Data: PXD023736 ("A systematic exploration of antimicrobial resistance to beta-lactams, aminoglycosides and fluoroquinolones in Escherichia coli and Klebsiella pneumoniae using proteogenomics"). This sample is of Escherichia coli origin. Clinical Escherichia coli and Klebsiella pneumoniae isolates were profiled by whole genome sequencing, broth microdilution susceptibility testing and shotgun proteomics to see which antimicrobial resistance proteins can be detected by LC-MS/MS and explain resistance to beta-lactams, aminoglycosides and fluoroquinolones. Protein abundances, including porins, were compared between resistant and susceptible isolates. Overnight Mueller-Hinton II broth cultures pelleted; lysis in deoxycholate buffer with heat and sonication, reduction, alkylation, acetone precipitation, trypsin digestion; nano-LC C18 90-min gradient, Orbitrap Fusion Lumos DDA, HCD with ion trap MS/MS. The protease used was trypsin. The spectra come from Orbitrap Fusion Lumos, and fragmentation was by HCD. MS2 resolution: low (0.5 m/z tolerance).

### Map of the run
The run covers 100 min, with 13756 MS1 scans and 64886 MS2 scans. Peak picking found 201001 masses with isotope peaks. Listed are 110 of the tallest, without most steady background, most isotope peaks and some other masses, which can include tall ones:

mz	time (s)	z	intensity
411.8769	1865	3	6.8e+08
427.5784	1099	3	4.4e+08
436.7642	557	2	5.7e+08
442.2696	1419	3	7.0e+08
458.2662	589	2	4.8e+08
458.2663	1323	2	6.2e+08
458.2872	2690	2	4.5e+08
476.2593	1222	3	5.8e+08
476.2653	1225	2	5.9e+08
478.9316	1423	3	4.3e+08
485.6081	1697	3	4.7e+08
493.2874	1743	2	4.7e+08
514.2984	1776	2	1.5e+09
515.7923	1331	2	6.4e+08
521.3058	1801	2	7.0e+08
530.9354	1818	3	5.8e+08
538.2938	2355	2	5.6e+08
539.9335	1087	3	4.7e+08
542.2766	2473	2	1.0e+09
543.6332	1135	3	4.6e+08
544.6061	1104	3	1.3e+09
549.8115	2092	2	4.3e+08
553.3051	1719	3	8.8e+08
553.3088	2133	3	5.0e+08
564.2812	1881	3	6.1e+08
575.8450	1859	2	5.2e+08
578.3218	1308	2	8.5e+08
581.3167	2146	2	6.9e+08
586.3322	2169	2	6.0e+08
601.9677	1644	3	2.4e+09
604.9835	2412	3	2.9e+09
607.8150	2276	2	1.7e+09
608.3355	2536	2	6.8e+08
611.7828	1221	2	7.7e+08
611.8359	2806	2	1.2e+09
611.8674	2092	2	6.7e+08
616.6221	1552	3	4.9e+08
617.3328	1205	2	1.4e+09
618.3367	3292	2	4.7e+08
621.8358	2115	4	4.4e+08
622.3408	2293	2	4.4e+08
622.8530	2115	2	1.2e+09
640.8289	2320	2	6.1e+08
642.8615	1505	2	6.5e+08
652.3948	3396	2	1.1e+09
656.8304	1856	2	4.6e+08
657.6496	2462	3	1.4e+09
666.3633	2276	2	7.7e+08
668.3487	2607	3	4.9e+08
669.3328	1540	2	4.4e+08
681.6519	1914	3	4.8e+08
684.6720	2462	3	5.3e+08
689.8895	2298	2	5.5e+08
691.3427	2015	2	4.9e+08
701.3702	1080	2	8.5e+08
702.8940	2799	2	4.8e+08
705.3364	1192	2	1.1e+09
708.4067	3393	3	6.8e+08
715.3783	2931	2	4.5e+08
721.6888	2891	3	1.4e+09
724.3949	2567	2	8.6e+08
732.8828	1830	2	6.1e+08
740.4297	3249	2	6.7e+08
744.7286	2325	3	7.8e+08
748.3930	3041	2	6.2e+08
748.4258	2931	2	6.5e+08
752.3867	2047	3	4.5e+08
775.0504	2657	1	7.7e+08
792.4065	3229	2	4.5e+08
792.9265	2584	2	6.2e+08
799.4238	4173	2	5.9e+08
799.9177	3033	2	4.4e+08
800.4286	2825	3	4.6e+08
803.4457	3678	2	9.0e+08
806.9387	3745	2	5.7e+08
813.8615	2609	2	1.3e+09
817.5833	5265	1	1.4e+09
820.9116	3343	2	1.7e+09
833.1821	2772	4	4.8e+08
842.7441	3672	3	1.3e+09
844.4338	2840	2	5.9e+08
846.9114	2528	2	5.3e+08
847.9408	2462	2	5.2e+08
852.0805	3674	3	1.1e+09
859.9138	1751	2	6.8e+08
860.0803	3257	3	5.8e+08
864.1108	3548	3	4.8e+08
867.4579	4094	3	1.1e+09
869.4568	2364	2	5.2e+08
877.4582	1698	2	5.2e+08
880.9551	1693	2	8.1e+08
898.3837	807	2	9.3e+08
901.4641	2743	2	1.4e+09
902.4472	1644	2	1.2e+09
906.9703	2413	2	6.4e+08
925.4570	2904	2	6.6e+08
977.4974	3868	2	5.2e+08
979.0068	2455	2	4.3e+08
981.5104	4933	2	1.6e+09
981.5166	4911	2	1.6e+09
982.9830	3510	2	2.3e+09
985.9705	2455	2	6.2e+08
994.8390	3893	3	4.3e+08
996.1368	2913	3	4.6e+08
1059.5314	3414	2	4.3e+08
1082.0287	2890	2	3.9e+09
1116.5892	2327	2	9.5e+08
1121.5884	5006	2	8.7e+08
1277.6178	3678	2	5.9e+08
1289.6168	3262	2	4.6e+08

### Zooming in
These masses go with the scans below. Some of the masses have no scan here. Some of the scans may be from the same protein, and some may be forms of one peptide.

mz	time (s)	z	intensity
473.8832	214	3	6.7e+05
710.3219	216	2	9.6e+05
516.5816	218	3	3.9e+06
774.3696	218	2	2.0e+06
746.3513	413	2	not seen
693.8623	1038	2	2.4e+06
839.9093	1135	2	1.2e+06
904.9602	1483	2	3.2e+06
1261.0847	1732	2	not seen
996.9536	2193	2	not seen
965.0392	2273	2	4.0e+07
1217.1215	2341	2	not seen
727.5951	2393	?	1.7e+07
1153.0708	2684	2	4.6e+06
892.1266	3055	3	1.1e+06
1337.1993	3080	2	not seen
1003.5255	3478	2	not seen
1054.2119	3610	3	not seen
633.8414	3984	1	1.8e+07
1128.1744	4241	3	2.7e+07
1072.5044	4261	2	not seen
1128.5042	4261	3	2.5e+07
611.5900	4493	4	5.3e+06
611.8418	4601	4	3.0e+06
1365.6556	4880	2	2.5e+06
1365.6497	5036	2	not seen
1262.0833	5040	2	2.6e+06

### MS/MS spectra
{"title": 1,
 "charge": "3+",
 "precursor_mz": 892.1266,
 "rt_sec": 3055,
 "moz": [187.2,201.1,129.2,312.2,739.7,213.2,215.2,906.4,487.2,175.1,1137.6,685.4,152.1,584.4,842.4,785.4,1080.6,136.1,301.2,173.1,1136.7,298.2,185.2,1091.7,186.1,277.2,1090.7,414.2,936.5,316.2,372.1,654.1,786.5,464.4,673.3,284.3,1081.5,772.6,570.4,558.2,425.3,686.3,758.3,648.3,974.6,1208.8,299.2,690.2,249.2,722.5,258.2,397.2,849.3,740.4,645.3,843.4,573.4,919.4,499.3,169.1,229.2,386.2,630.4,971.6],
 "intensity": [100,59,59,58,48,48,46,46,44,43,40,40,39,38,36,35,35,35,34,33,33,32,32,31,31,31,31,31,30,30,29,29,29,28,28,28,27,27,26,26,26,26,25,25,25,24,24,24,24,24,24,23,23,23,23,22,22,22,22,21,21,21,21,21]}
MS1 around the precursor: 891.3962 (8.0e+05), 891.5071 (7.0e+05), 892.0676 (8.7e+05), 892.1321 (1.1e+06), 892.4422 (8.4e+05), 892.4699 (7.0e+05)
Interpreted peaks: y6 648.3, y9 849.3, y9^2 425.3, y10 906.4, y12 1090.7, b4 386.2, b5 499.3, b6 570.4, b7 685.4, b8 772.6, b9 919.4, b2-17 169.1, a3 229.2, b3^2 or y1-18 129.2, b12^2 or y6-18 630.4
Potential peptides:
  KGAELAN[Deamidated]SFKPDVIIALGGGSPM[Oxidation]DAAK	high
Source protein: Bifunctional aldehyde-alcohol dehydrogenase AdhE (adhE, P0A9Q8)

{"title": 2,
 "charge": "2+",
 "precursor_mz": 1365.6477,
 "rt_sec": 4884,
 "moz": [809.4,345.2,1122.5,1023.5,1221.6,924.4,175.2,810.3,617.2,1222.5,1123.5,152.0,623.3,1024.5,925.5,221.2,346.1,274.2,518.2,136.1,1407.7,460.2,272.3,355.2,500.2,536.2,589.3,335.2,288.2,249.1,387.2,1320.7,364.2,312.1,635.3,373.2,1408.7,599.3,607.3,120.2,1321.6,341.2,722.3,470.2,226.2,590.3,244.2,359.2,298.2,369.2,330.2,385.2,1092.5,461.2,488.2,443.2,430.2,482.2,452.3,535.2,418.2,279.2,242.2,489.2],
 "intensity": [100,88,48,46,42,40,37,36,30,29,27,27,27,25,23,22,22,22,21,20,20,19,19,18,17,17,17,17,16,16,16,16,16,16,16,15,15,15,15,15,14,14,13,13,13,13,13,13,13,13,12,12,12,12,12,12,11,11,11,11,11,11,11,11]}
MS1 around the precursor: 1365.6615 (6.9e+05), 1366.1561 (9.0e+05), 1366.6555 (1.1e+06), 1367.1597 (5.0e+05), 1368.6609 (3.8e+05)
Interpreted peaks: y1 175.2, y2 274.2, y3 345.2, y4 460.2, y5 623.3, y6 722.3, y7 809.4, y8 924.4, y9 1023.5, y10 1122.5, y11 1221.6, y12 1320.7, y13 1407.7, b2 249.1, b3 364.2, b5 536.2, b6 635.3, y4-17 443.2, b5-18 518.2, b6-18 617.2, a2 221.2, a6 607.3, imm. Y 136.1, y7+i 810.3, y8+i 925.5, y9+i 1024.5, y10+i 1123.5, y11+i 1222.5, y12+i 1321.6, y13+i 1408.7
Potential peptides:
  TFDN[Deamidated]GVIC[Carbamidomethyl]ASEQSVVVVDSVYDAVR	fairly high
Source protein: Bifunctional aldehyde-alcohol dehydrogenase AdhE (adhE, P0A9Q8)

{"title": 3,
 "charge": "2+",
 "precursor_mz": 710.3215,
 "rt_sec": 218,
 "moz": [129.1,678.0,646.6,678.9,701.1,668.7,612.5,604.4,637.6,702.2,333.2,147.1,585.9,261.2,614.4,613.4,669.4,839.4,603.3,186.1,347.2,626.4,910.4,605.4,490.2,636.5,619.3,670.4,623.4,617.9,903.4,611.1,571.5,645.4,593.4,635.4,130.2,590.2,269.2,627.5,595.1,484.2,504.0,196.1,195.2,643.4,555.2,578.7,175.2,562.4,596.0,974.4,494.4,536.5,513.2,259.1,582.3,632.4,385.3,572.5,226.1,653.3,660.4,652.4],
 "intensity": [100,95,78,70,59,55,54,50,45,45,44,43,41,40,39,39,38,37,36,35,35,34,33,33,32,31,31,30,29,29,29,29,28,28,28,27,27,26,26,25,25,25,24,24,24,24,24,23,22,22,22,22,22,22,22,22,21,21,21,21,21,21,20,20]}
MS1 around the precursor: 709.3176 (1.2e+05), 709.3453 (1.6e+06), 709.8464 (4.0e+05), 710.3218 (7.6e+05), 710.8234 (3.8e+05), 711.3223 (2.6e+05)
Interpreted peaks: y1 147.1, y2 261.2, y4 490.2, y5 619.3, y7 903.4, y8 974.4, y10^2 617.9, b2 186.1, b3 333.2, y1-18 129.1, precursor-18^2 701.1
Potential peptides:
  ANM[Oxidation]LAHM[Oxidation]ETQNK	high
Source protein: Periplasmic chaperone Spy (spy, Q8XDZ4)

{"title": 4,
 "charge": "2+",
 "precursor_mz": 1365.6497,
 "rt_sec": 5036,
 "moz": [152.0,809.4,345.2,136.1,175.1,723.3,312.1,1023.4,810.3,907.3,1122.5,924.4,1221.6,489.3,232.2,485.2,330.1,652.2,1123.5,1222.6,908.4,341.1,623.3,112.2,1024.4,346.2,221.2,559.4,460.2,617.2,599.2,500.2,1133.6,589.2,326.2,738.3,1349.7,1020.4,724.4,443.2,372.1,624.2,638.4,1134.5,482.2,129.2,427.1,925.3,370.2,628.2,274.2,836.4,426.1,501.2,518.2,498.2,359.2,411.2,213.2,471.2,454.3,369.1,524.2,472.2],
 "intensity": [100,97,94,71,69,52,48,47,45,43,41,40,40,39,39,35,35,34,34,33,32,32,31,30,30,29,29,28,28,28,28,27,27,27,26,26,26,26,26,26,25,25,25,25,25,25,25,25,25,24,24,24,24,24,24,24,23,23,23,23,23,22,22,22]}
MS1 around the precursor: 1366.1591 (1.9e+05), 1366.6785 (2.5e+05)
Interpreted peaks: y1 175.1, y2 274.2, y3 345.2, y4 460.2, y5 623.3, y7 809.4, y8 924.4, y9 1023.4, y10 1122.5, y11 1221.6, y4-17 443.2, y8-17 907.3, b5-18 518.2, b6-18 617.2, a2 221.2, imm. Y 136.1, y7+i 810.3, y8+i 925.3, y9+i 1024.4, y10+i 1123.5, y11+i 1222.6
Potential peptides:
  TFDN[Deamidated]GVIC[Carbamidomethyl]ASEQSVVVVDSVYDAVR	low
Source protein: Bifunctional aldehyde-alcohol dehydrogenase AdhE (adhE, P0A9Q8), if the peptide is right

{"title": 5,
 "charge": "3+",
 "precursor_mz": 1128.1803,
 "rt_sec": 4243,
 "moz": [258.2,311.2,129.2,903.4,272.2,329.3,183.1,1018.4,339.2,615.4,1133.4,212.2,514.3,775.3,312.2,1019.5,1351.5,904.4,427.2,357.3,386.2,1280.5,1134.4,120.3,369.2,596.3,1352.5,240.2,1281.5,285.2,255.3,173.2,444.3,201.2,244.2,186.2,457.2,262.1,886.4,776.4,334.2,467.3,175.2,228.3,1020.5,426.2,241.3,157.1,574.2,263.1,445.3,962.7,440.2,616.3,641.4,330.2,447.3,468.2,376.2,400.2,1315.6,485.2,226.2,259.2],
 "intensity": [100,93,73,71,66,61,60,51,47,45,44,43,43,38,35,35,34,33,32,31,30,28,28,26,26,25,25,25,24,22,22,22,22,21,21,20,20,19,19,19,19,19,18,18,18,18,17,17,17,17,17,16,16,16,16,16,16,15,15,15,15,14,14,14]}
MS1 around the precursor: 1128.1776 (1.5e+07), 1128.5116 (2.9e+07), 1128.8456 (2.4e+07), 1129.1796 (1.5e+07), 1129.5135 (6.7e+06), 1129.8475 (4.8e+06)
Interpreted peaks: y1 175.2, y2 272.2, y3 386.2, y4 457.2, y5 514.3, y6 615.4, y7 775.3, y8 903.4, y9 1018.4, y10 1133.4, y11 1280.5, y12 1351.5, y17^2 962.7, b2 201.2, b3 258.2, b4 357.3, b5 485.2, y1-18 157.1, y2-17 255.3, y3-17 369.2, y4-17 440.2, y8-17 886.4, b2-18 183.1, b3-18 240.2, b4-18 339.2, b5-18 467.3, b6-18 596.3, a2 173.2, y6+i 616.3, y7+i 776.4, y8+i 904.4, y9+i 1019.5, y10+i 1134.4, y11+i 1281.5, y12+i 1352.5
Potential peptides:
  EAGVQEADFLANVDKLSEDAFDDQC[Carbamidomethyl]TGANPR	high
Source protein: Bifunctional aldehyde-alcohol dehydrogenase AdhE (adhE, P0A9Q8)

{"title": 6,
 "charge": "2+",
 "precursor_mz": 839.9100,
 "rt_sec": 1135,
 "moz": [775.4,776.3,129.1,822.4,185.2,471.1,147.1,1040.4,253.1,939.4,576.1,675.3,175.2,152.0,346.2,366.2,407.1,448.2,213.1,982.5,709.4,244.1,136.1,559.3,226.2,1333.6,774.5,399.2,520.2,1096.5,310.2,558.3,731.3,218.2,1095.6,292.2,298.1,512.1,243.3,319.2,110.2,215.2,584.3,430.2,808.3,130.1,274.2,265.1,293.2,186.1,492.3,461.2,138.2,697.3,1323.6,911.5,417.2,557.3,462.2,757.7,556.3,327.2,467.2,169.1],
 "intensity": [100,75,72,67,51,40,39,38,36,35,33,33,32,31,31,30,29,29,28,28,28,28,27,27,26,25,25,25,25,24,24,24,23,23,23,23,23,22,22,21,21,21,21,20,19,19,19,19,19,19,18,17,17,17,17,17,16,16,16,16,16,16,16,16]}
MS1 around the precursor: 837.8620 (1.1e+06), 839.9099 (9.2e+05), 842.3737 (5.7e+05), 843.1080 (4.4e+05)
Interpreted peaks: y1 147.1, y2 218.2, y3 346.2, y4 461.2, y6 709.4, y8 911.5, y9 982.5, y10 1095.6, y12 1323.6, b4 471.1, b5 584.3, b6 697.3, b12 1333.6, y1-18 129.1, a5 556.3, b13^2 or y13^2 731.3, imm. H 110.2
Potential peptides:
  AM[Oxidation]HDIIASDTFDKAK	high
Source protein: Periplasmic chaperone Spy (spy, Q8XDZ4)

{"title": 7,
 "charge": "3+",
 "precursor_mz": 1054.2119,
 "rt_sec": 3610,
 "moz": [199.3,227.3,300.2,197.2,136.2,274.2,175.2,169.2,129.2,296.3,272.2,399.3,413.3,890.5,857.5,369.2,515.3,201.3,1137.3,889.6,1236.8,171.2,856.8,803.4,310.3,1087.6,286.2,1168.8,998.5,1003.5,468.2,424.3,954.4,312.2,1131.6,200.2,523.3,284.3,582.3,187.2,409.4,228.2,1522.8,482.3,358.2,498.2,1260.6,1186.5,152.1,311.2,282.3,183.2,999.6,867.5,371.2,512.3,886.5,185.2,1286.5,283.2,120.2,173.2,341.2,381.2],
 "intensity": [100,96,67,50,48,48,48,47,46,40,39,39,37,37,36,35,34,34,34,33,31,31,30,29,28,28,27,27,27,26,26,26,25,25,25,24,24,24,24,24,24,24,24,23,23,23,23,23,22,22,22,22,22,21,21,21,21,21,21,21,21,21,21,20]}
Interpreted peaks: y1 175.2, y7 867.5, y8 954.4, b2 227.3, y3-17 468.2, a3 312.2, a5 498.2, a2 or b4^2 199.3, y20^2 or b11 1168.8, imm. F 120.2, imm. Y 136.2
Potential peptides:
  ILIGEVTVVDESEPFAHEKLSPTLAM[Oxidation]YR	low
Source protein: Bifunctional aldehyde-alcohol dehydrogenase AdhE (adhE, P0A9Q8), if the peptide is right

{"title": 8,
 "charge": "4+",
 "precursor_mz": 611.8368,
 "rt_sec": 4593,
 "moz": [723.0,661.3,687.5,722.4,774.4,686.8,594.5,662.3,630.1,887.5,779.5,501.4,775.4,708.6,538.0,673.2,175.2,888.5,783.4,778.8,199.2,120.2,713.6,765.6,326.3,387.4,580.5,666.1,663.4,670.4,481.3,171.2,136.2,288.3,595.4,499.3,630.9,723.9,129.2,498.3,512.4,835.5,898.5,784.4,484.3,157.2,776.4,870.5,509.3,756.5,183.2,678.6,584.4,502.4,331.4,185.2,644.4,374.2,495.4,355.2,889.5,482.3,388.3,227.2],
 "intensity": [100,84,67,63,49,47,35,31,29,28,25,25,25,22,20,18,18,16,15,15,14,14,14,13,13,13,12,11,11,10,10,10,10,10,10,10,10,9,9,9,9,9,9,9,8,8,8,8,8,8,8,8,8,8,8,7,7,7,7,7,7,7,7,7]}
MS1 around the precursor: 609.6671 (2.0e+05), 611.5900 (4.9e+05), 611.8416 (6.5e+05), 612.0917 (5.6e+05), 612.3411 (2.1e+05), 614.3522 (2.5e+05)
Interpreted peaks: y1 175.2, y2 288.3, y3 387.4, y4 501.4, y5 661.3, y5^2 331.4, y6 774.4, y7 887.5, b2 171.2, b6 670.4, b7 783.4, b9^2 509.3, b10^2 538.0, b11^2 594.5, b12^2 630.1, b14^2 722.4, b16^2 835.5, y4-17 484.3, y5-17 644.4, y7-17 870.5, b13^2 or y18^3 686.8, y4+i 502.4, y5+i 662.3, y6+i 775.4, b7+i 784.4, y7+i 888.5
Potential peptides:
  LGSQFHIPHGLANALLIC[Carbamidomethyl]NVIR as its M+1 isotope	very low
  LGSQFHIPHGLAN[Deamidated]ALLIC[Carbamidomethyl]NVIR	very low
  LGSQFHIPHGLANALLIC[Carbamidomethyl]N[Deamidated]VIR	very low
Source protein: Bifunctional aldehyde-alcohol dehydrogenase AdhE (adhE, P0A9Q8), if the peptide is right

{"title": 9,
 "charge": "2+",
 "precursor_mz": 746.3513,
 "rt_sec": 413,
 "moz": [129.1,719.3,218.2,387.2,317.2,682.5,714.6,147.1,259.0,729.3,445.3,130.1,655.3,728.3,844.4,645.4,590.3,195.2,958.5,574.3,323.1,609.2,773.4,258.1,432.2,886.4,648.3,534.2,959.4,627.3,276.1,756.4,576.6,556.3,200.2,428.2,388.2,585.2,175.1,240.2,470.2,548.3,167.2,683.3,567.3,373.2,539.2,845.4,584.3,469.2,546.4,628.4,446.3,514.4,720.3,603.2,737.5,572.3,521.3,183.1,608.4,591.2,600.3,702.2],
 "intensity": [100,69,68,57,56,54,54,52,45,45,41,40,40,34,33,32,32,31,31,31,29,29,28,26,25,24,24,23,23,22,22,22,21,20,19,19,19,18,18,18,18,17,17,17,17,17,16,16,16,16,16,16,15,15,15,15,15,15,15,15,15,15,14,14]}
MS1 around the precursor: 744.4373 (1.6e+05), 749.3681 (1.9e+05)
Interpreted peaks: y1 147.1, y2 218.2, y3 317.2, y4 445.3, y5 574.3, y6 645.4, y6^2 323.1, y7 773.4, y8 844.4, y9 958.5, b2 259.0, b3 387.2, b4 534.2, b5 648.3, b6 719.3, y1-18 129.1, y2-18 200.2, y5-18 556.3, y7-17 756.4, b6-17 702.2, precursor-18^2 737.5, b3+i 388.2, y4+i 446.3, b6+i 720.3, y8+i 845.4, y9+i 959.4
Potential peptides:
  [Gln->pyro-Glu]-QM[Oxidation]QM[Oxidation]NAQAEKVAK	high
Source protein: Outer membrane protein assembly factor BamD (bamD, P0AC04)

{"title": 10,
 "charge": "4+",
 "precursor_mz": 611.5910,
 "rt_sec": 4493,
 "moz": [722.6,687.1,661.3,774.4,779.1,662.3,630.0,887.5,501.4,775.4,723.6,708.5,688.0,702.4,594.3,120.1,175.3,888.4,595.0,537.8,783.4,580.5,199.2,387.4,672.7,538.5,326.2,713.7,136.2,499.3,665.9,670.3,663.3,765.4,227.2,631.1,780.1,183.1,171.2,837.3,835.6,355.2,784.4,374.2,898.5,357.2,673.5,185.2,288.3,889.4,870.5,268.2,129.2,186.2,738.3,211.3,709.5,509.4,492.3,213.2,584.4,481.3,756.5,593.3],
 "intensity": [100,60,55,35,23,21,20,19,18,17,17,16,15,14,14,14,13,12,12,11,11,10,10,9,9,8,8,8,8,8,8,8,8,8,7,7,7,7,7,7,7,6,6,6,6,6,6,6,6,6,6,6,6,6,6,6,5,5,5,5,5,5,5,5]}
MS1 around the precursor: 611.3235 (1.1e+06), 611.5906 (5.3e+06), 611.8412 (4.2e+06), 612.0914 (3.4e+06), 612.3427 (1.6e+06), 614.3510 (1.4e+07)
Interpreted peaks: y1 175.3, y2 288.3, y4 501.4, y5 661.3, y6 774.4, y7 887.5, y10^2 593.3, b2 171.2, b6 670.3, b7 783.4, b10^2 537.8, b11^2 594.3, b12^2 630.0, b13^2 687.1, b14^2 722.6, b15^2 779.1, b16^2 835.6, y7-17 870.5, b7-18 765.4, imm. F 120.1, y5+i 662.3, y6+i 775.4, b7+i 784.4, y7+i 888.4
Potential peptides:
  LGSQFHIPHGLANALLIC[Carbamidomethyl]NVIR	high
Source protein: Bifunctional aldehyde-alcohol dehydrogenase AdhE (adhE, P0A9Q8)

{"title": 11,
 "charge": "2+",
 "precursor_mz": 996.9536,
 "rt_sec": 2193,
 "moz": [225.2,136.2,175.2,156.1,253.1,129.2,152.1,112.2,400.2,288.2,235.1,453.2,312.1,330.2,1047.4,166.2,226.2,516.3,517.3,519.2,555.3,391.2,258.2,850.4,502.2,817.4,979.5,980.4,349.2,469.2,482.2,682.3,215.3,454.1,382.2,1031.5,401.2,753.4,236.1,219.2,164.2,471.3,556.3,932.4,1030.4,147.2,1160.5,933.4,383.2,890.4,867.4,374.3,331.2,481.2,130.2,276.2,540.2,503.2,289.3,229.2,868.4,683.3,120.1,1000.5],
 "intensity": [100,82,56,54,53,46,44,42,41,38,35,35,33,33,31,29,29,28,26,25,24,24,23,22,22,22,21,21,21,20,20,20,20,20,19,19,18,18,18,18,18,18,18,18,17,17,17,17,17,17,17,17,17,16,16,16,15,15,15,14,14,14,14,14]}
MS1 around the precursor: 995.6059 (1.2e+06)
Interpreted peaks: y1 147.2, y2 276.2, y3 391.2, y4 519.2, y5 682.3, y6 753.4, y7 867.4, y8 1030.4, b2 253.1, b3 400.2, b4 471.3, b7 850.4, b8^2 482.2, y1-18 129.2, y2-18 258.2, y4-17 502.2, b2-18 235.1, b3-18 382.2, b4-18 453.2, b5-18 540.2, a2 225.2, imm. F 120.1, imm. Y 136.2
Potential peptides:
  N[Deamidated]HFASEYIYNAYKDEK	high
Source protein: Bifunctional aldehyde-alcohol dehydrogenase AdhE (adhE, P0A9Q8)

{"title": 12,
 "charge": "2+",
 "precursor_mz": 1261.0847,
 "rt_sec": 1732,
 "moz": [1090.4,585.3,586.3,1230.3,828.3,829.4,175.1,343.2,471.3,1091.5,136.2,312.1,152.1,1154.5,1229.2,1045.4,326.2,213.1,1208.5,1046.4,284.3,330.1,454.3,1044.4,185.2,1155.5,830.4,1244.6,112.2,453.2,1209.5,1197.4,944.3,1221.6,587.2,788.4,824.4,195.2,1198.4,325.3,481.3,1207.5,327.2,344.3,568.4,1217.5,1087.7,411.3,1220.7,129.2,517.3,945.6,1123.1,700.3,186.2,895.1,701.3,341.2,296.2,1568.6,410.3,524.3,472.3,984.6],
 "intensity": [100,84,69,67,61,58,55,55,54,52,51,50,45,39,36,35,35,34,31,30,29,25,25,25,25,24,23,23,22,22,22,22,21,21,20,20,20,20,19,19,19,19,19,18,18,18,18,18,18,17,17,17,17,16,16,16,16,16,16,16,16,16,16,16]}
Interpreted peaks: y1 175.1, y3 343.2, y4 471.3, y5 585.3, y6 700.3, y7 828.3, y9 1044.4, y10 1207.5, y19^2 1045.4, y21^2 1154.5, b2 213.1, b3 284.3, y3-18 325.3, y3-17 326.2, y4-18 453.2, y4-17 454.3, y5-17 568.4, b2-18 195.2, a2 185.2, a6 517.3, a9 824.4, imm. Y 136.2, y4+i 472.3
Potential peptides:
  LVAM[Oxidation]GGIGHTSC[Carbamidomethyl]LYTDQDNQPAR as its M+1 isotope	low
  LVAM[Oxidation]GGIGHTSC[Carbamidomethyl]LYTDQDN[Deamidated]QPAR	very low
Source protein: Bifunctional aldehyde-alcohol dehydrogenase AdhE (adhE, P0A9Q8)

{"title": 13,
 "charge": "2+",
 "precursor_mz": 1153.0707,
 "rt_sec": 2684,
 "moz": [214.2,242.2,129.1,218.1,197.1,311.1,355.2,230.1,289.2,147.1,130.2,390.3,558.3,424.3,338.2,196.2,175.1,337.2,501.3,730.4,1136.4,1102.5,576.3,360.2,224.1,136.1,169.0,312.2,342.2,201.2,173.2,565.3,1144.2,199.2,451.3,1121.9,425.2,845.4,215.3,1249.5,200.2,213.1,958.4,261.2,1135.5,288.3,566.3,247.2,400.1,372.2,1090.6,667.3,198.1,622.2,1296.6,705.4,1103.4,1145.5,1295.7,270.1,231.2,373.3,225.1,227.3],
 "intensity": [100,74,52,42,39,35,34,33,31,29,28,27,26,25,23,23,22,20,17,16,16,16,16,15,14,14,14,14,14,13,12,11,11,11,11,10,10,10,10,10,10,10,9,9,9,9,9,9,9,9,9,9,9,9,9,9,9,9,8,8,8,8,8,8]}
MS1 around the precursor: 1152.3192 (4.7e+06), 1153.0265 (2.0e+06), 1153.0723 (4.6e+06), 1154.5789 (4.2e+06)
Interpreted peaks: y1 147.1, y2 218.1, y3 289.2, y4 390.3, y6 576.3, y7 705.4, y12 1295.7, b2 242.2, b3 355.2, y1-18 129.1, y4-18 372.2, y5-18 501.3, y6-18 558.3, b2-18 224.1, b3-18 337.2, b3-17 338.2, b4-17 451.3, b5-18 565.3, b6-17 667.3, a2 214.2, precursor-18^2 1144.2, imm. Y 136.1
Potential peptides:
  QILLDTYYGRDYVEGETAAK	fairly high
Source protein: Bifunctional aldehyde-alcohol dehydrogenase AdhE (adhE, P0A9Q8)

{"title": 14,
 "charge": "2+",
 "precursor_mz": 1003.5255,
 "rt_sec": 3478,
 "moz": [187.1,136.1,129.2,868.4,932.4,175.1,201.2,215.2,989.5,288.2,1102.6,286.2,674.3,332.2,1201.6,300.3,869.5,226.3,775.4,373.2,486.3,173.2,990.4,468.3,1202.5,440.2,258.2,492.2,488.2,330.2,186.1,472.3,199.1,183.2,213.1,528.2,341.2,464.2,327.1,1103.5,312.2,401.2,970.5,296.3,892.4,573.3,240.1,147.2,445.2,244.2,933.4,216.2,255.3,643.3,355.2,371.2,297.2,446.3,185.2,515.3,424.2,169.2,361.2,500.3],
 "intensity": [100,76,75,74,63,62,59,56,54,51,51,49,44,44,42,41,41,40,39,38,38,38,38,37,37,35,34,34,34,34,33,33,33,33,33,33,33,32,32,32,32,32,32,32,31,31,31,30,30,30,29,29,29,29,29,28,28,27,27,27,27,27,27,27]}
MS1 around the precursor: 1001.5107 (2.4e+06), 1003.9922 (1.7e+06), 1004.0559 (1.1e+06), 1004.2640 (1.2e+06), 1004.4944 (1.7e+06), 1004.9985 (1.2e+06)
Interpreted peaks: y1 175.1, y3 361.2, y6 674.3, y7 775.4, y9 989.5, y10 1102.6, y11 1201.6, b2 215.2, b4 371.2, b5 486.3, b5-18 468.3, a2 187.1, a3 286.2, a6 515.3, imm. Y 136.1, y9+i 990.4, y10+i 1103.5, y11+i 1202.5
Potential peptides:
  TLVGN[Deamidated]GYVVITITPSEGER	fairly high
Source protein: 33 kDa chaperonin (hslO, P0A6Y7)

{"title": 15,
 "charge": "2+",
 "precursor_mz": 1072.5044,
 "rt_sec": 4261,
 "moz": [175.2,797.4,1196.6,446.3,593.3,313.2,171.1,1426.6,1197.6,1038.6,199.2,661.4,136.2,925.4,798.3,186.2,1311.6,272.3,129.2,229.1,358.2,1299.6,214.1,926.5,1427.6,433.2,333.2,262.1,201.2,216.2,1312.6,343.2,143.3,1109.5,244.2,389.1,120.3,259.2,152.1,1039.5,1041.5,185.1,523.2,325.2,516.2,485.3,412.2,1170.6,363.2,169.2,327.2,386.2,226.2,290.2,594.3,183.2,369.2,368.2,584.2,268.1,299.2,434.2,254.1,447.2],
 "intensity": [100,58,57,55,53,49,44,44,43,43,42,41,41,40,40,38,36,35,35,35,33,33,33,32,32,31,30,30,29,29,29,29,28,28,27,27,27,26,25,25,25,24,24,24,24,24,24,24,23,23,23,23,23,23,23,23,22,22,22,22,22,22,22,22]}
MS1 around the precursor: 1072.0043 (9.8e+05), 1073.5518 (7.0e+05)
Interpreted peaks: y1 175.2, y2 290.2, y3 389.1, y4 446.3, y5 593.3, y7 797.4, y8 925.4, y9 1038.6, y10 1109.5, y11 1196.6, y12 1311.6, y13 1426.6, b2 171.1, b3 272.3, b4 386.2, b3-18 254.1, b4-18 368.2, b4-17 369.2, b5-17 516.2, a2 143.3, a3 244.2, a4 358.2, imm. F 120.3, y4+i 447.2, y5+i 594.3, y9+i 1039.5, y11+i 1197.6, y12+i 1312.6, y13+i 1427.6
Potential peptides:
  GLTNM[Oxidation]ALDDSALQGFFGVDR as its M+1 isotope	medium
  GLTN[Deamidated]M[Oxidation]ALDDSALQGFFGVDR	very low
Source protein: Outer membrane protein assembly factor BamD (bamD, P0AC04)

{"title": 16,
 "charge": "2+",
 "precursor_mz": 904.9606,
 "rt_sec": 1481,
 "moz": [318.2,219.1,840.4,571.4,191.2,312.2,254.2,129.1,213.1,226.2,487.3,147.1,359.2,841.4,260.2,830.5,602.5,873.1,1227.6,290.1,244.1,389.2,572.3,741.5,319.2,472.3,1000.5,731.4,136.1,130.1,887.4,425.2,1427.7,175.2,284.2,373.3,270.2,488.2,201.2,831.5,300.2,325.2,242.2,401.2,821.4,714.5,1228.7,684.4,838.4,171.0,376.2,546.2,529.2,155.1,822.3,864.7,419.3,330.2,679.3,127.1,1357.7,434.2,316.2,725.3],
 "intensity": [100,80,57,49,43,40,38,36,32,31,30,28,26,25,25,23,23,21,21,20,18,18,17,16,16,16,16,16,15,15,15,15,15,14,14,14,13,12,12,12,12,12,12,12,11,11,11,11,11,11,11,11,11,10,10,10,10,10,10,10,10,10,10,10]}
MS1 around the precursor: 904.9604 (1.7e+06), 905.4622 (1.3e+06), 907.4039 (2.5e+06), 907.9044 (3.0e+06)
Interpreted peaks: y1 147.1, y2 260.2, y3 359.2, y4 487.3, y5 602.5, y6 731.4, y7 830.5, y8^2 472.3, y9 1000.5, b2 219.1, b3 318.2, b4 389.2, y1-18 129.1, y2-18 242.2, b2-18 201.2, b3-18 300.2, a2 191.2, a3 290.1, y4+i 488.2
Potential peptides:
  M[Oxidation]AVAESGM[Oxidation]GIVEDKVIK	high
Source protein: Bifunctional aldehyde-alcohol dehydrogenase AdhE (adhE, P0A9Q8)

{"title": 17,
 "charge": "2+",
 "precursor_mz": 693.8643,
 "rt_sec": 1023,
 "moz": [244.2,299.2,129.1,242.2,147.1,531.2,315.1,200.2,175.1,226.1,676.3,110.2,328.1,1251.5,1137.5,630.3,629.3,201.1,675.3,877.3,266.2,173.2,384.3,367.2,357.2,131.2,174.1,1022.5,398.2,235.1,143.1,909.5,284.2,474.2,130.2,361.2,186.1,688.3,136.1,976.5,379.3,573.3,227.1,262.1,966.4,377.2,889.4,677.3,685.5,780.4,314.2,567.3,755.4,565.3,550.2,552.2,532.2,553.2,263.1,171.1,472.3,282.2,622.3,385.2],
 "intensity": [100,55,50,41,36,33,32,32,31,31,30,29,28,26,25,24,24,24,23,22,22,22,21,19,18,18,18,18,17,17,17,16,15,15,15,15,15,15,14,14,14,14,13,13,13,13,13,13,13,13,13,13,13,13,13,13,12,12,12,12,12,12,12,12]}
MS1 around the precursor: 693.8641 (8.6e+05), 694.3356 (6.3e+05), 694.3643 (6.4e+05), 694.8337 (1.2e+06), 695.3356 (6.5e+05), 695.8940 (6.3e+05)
Interpreted peaks: y1 147.1, y2 244.2, y3 357.2, y5 622.3, b2 201.1, b3 315.1, y1-18 129.1, y2-18 226.1, a2 173.2, imm. H 110.2
Potential peptides:
  AENM[Oxidation]LW[Trp->Kynurenin]HKLPK	fairly high
Source protein: Bifunctional aldehyde-alcohol dehydrogenase AdhE (adhE, P0A9Q8)

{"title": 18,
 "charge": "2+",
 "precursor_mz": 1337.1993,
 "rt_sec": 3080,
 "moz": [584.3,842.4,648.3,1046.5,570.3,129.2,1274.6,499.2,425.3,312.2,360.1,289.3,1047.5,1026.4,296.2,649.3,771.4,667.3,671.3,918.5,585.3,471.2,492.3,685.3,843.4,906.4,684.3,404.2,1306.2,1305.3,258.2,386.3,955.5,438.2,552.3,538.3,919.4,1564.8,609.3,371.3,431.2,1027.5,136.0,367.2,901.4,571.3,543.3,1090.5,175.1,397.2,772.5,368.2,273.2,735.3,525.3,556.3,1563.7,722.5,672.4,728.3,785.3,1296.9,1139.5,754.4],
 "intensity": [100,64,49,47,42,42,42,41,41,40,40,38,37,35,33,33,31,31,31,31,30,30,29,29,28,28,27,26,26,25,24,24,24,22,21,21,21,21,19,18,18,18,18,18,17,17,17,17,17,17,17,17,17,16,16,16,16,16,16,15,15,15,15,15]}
Compared with scan 1, the neutral mass is about 0.97 Da lighter. The peaks in common include that scan's b4, b5, b6, y6, y10 and y12.
Interpreted peaks: y3 289.3, y4 404.2, y6 648.3, y7 735.3, y10 906.4, y12 1090.5, b4 386.3, b5 499.2, b6 570.3, b7 684.3, b8 771.4, b9 918.5, b10 1046.5, b6-18 552.3, b7-17 667.3, b8-17 754.4, b9-17 901.4, a5 471.2, b6+i 571.3, b8+i 772.5, b9+i 919.4, b10+i 1047.5
Potential peptides:
  KGAELANSFKPDVIIALGGGSPM[Oxidation]DAAK	high
Source protein: Bifunctional aldehyde-alcohol dehydrogenase AdhE (adhE, P0A9Q8)

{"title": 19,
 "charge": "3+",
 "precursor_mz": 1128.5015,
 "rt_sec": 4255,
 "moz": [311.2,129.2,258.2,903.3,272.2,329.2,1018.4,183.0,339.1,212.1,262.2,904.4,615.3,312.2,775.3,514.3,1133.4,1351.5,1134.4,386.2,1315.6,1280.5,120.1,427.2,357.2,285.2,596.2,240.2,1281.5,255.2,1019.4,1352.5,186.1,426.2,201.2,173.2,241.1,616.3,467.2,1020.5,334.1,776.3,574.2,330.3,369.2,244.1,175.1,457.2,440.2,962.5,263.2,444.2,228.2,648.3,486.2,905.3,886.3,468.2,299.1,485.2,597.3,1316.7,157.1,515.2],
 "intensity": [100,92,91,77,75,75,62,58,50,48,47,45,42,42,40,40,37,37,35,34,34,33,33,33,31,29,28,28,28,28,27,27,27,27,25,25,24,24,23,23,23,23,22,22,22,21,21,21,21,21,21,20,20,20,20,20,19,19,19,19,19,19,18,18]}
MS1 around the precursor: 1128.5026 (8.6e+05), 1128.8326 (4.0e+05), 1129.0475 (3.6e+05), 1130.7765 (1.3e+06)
Interpreted peaks: y1 175.1, y2 272.2, y3 386.2, y4 457.2, y5 514.3, y6 615.3, y7 775.3, y8 903.3, y9 1018.4, y10 1133.4, y11 1280.5, y12 1351.5, y17^2 962.5, b2 201.2, b3 258.2, b4 357.2, b5 485.2, y1-18 157.1, y2-17 255.2, y3-17 369.2, y4-17 440.2, b2-18 183.0, b3-18 240.2, b4-18 339.1, b5-18 467.2, b6-18 596.2, imm. F 120.1, y5+i 515.2, y7+i 776.3, y8+i 904.4, y9+i 1019.4, y11+i 1281.5, y12+i 1352.5
Potential peptides:
  EAGVQEADFLAN[Deamidated]VDKLSEDAFDDQC[Carbamidomethyl]TGANPR	low
  EAGVQEADFLANVDKLSEDAFDDQC[Carbamidomethyl]TGANPR as its M+1 isotope	very low
  EAGVQEADFLANVDKLSEDAFDDQ[Deamidated]C[Carbamidomethyl]TGANPR	very low
Source protein: Bifunctional aldehyde-alcohol dehydrogenase AdhE (adhE, P0A9Q8)

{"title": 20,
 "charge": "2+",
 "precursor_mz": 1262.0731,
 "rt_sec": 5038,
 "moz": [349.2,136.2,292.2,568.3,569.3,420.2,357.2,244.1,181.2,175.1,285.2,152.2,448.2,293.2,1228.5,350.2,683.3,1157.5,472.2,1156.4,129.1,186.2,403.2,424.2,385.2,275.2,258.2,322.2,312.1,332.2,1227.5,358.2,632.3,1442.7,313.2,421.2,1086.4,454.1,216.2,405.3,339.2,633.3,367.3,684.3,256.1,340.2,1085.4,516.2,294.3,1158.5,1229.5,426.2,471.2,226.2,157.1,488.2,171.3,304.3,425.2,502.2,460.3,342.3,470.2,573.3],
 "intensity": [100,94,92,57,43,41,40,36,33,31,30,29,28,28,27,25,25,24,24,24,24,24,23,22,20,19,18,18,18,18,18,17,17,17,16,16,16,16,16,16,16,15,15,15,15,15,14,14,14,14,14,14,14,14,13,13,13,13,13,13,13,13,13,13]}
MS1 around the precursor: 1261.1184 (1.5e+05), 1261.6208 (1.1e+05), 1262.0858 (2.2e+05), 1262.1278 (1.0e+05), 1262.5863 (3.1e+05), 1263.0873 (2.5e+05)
Interpreted peaks: y1 175.1, y2 322.2, y4 632.3, b2 292.2, b3 349.2, b4 448.2, y1-18 157.1, y2-18 304.3, b2-17 275.2, b3-17 332.2, a4 420.2, b3+i 350.2
Potential peptides:
  YQGVVGLEGDTLAAC[Carbamidomethyl]LEDYFM[Oxidation]R	fairly high
Source protein: 33 kDa chaperonin (hslO, P0A6Y7)

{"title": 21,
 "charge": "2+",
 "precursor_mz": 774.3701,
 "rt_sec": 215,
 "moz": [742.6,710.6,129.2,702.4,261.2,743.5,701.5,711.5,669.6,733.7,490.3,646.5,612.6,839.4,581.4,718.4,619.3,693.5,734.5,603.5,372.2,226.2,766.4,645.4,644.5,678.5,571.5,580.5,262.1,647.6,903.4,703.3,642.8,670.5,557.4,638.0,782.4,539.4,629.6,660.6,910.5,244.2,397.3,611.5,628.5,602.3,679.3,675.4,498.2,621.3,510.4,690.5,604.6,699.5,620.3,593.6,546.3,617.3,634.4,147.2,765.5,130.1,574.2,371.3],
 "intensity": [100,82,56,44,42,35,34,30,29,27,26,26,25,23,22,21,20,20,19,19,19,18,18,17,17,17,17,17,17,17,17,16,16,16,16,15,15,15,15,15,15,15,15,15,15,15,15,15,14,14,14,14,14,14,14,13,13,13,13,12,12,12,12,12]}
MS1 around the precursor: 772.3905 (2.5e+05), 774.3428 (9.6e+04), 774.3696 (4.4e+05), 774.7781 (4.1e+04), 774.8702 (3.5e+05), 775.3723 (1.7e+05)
Against scan 3, this peptide measures about 128.10 Da heavier. Recurring here: that scan's y1, y2, y4, y5 and y7.
Interpreted peaks: y1 147.2, y2 261.2, y4 490.3, y5 619.3, y6 766.4, y7 903.4, y12^2 710.6, b5 574.2, b6 645.4, b7 782.4, y1-18 129.2, y2-17 244.2, y3-18 371.3, y3-17 372.2, y5-17 602.3, b5-17 557.4, a5 546.3, b12^2 or y12-18^2 701.5, precursor-18^2 765.5
Potential peptides:
  KANM[Oxidation]LAHM[Oxidation]ETQNK	high
Source protein: Periplasmic chaperone Spy (spy, Q8XDZ4)

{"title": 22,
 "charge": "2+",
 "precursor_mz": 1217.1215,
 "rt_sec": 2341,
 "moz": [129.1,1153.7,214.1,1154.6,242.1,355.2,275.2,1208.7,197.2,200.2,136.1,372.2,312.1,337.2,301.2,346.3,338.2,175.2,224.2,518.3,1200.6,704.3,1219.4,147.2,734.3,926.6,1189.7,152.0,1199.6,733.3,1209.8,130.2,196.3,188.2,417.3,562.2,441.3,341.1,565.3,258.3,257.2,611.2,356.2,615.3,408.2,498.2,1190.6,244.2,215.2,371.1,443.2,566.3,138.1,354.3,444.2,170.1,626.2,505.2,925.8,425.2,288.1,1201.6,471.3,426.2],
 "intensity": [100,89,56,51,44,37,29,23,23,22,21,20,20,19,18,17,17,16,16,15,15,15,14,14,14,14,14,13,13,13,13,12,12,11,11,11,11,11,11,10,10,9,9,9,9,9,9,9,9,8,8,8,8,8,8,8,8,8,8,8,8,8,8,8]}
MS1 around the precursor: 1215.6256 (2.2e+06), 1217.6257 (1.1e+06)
Relative to scan 13, the neutral mass is about 128.10 Da heavier. The peaks in common include scan 13's b2, b3 and y1. Moved by the same mass: scan 13's y2 to 346.3 (y3 here), y3 to 417.3 (y4 here), y4 to 518.3 (y5 here), y6 to 704.3 (y7 here).
Interpreted peaks: y1 147.2, y2 275.2, y3 346.3, y4 417.3, y5 518.3, y7 704.3, y16^2 925.8, b2 242.1, b3 355.2, y1-18 129.1, y2-18 257.2, b2-18 224.2, b3-18 337.2, b5-18 565.3, a2 214.1, imm. Y 136.1, b3+i 356.2
Potential peptides:
  QILLDTYYGRDYVEGETAAKK	fairly high
Source protein: Bifunctional aldehyde-alcohol dehydrogenase AdhE (adhE, P0A9Q8)

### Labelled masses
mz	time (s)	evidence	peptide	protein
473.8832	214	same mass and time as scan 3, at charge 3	ANM[Oxidation]LAHM[Oxidation]ETQNK	spy
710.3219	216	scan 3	ANM[Oxidation]LAHM[Oxidation]ETQNK	spy
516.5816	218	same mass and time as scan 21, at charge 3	KANM[Oxidation]LAHM[Oxidation]ETQNK	spy
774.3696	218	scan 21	KANM[Oxidation]LAHM[Oxidation]ETQNK	spy
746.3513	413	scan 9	[Gln->pyro-Glu]-QM[Oxidation]QM[Oxidation]NAQAEKVAK	bamD
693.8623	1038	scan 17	AENM[Oxidation]LW[Trp->Kynurenin]HKLPK	adhE
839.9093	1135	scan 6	AM[Oxidation]HDIIASDTFDKAK	spy
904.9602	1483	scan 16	M[Oxidation]AVAESGM[Oxidation]GIVEDKVIK	adhE
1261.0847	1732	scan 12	LVAM[Oxidation]GGIGHTSC[Carbamidomethyl]LYTDQDNQPAR as its M+1 isotope (modification uncertain)	adhE
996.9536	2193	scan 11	N[Deamidated]HFASEYIYNAYKDEK	adhE
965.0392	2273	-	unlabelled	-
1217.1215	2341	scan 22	QILLDTYYGRDYVEGETAAKK	adhE
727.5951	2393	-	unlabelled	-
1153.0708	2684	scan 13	QILLDTYYGRDYVEGETAAK	adhE
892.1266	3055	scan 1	KGAELAN[Deamidated]SFKPDVIIALGGGSPM[Oxidation]DAAK	adhE
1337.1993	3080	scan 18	KGAELANSFKPDVIIALGGGSPM[Oxidation]DAAK	adhE
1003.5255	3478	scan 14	TLVGN[Deamidated]GYVVITITPSEGER	hslO
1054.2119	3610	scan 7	ILIGEVTVVDESEPFAHEKLSPTLAM[Oxidation]YR (uncertain)	adhE, if the peptide is right
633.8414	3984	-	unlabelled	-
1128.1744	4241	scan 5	EAGVQEADFLANVDKLSEDAFDDQC[Carbamidomethyl]TGANPR	adhE
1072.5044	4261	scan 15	GLTNM[Oxidation]ALDDSALQGFFGVDR as its M+1 isotope (modification uncertain)	bamD
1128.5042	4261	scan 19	EAGVQEADFLAN[Deamidated]VDKLSEDAFDDQC[Carbamidomethyl]TGANPR (modification uncertain)	adhE
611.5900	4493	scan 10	LGSQFHIPHGLANALLIC[Carbamidomethyl]NVIR	adhE
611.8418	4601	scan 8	LGSQFHIPHGLANALLIC[Carbamidomethyl]NVIR as its M+1 isotope (only a guess)	adhE, if the peptide is right
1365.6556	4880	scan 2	TFDN[Deamidated]GVIC[Carbamidomethyl]ASEQSVVVVDSVYDAVR	adhE
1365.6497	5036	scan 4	TFDN[Deamidated]GVIC[Carbamidomethyl]ASEQSVVVVDSVYDAVR (only a guess)	adhE, if the peptide is right
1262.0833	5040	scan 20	YQGVVGLEGDTLAAC[Carbamidomethyl]LEDYFM[Oxidation]R	hslO

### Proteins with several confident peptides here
- Scans 1, 2, 5, 10, 11, 12, 13, 16, 17, 18, 19 and 22: 10 peptides of Bifunctional aldehyde-alcohol dehydrogenase AdhE (adhE, P0A9Q8). These scans cover residues 52-84, 239-263, 359-381, 448-458, 527-553, 729-750, 817-847 and 856-876 of its 891 residues. Scans 4, 7 and 8 may belong here too.
- Scans 3, 6 and 21: 3 peptides of Periplasmic chaperone Spy (spy, Q8XDZ4). These scans cover residues 86-100 and 113-125 of its 161 residues.
- Scans 9 and 15: 2 peptides of Outer membrane protein assembly factor BamD (bamD, P0AC04). These scans cover residues 113-132 and 224-236 of its 245 residues.
- Scans 14 and 20: 2 peptides of 33 kDa chaperonin (hslO, P0A6Y7). These scans cover residues 106-146 of its 292 residues.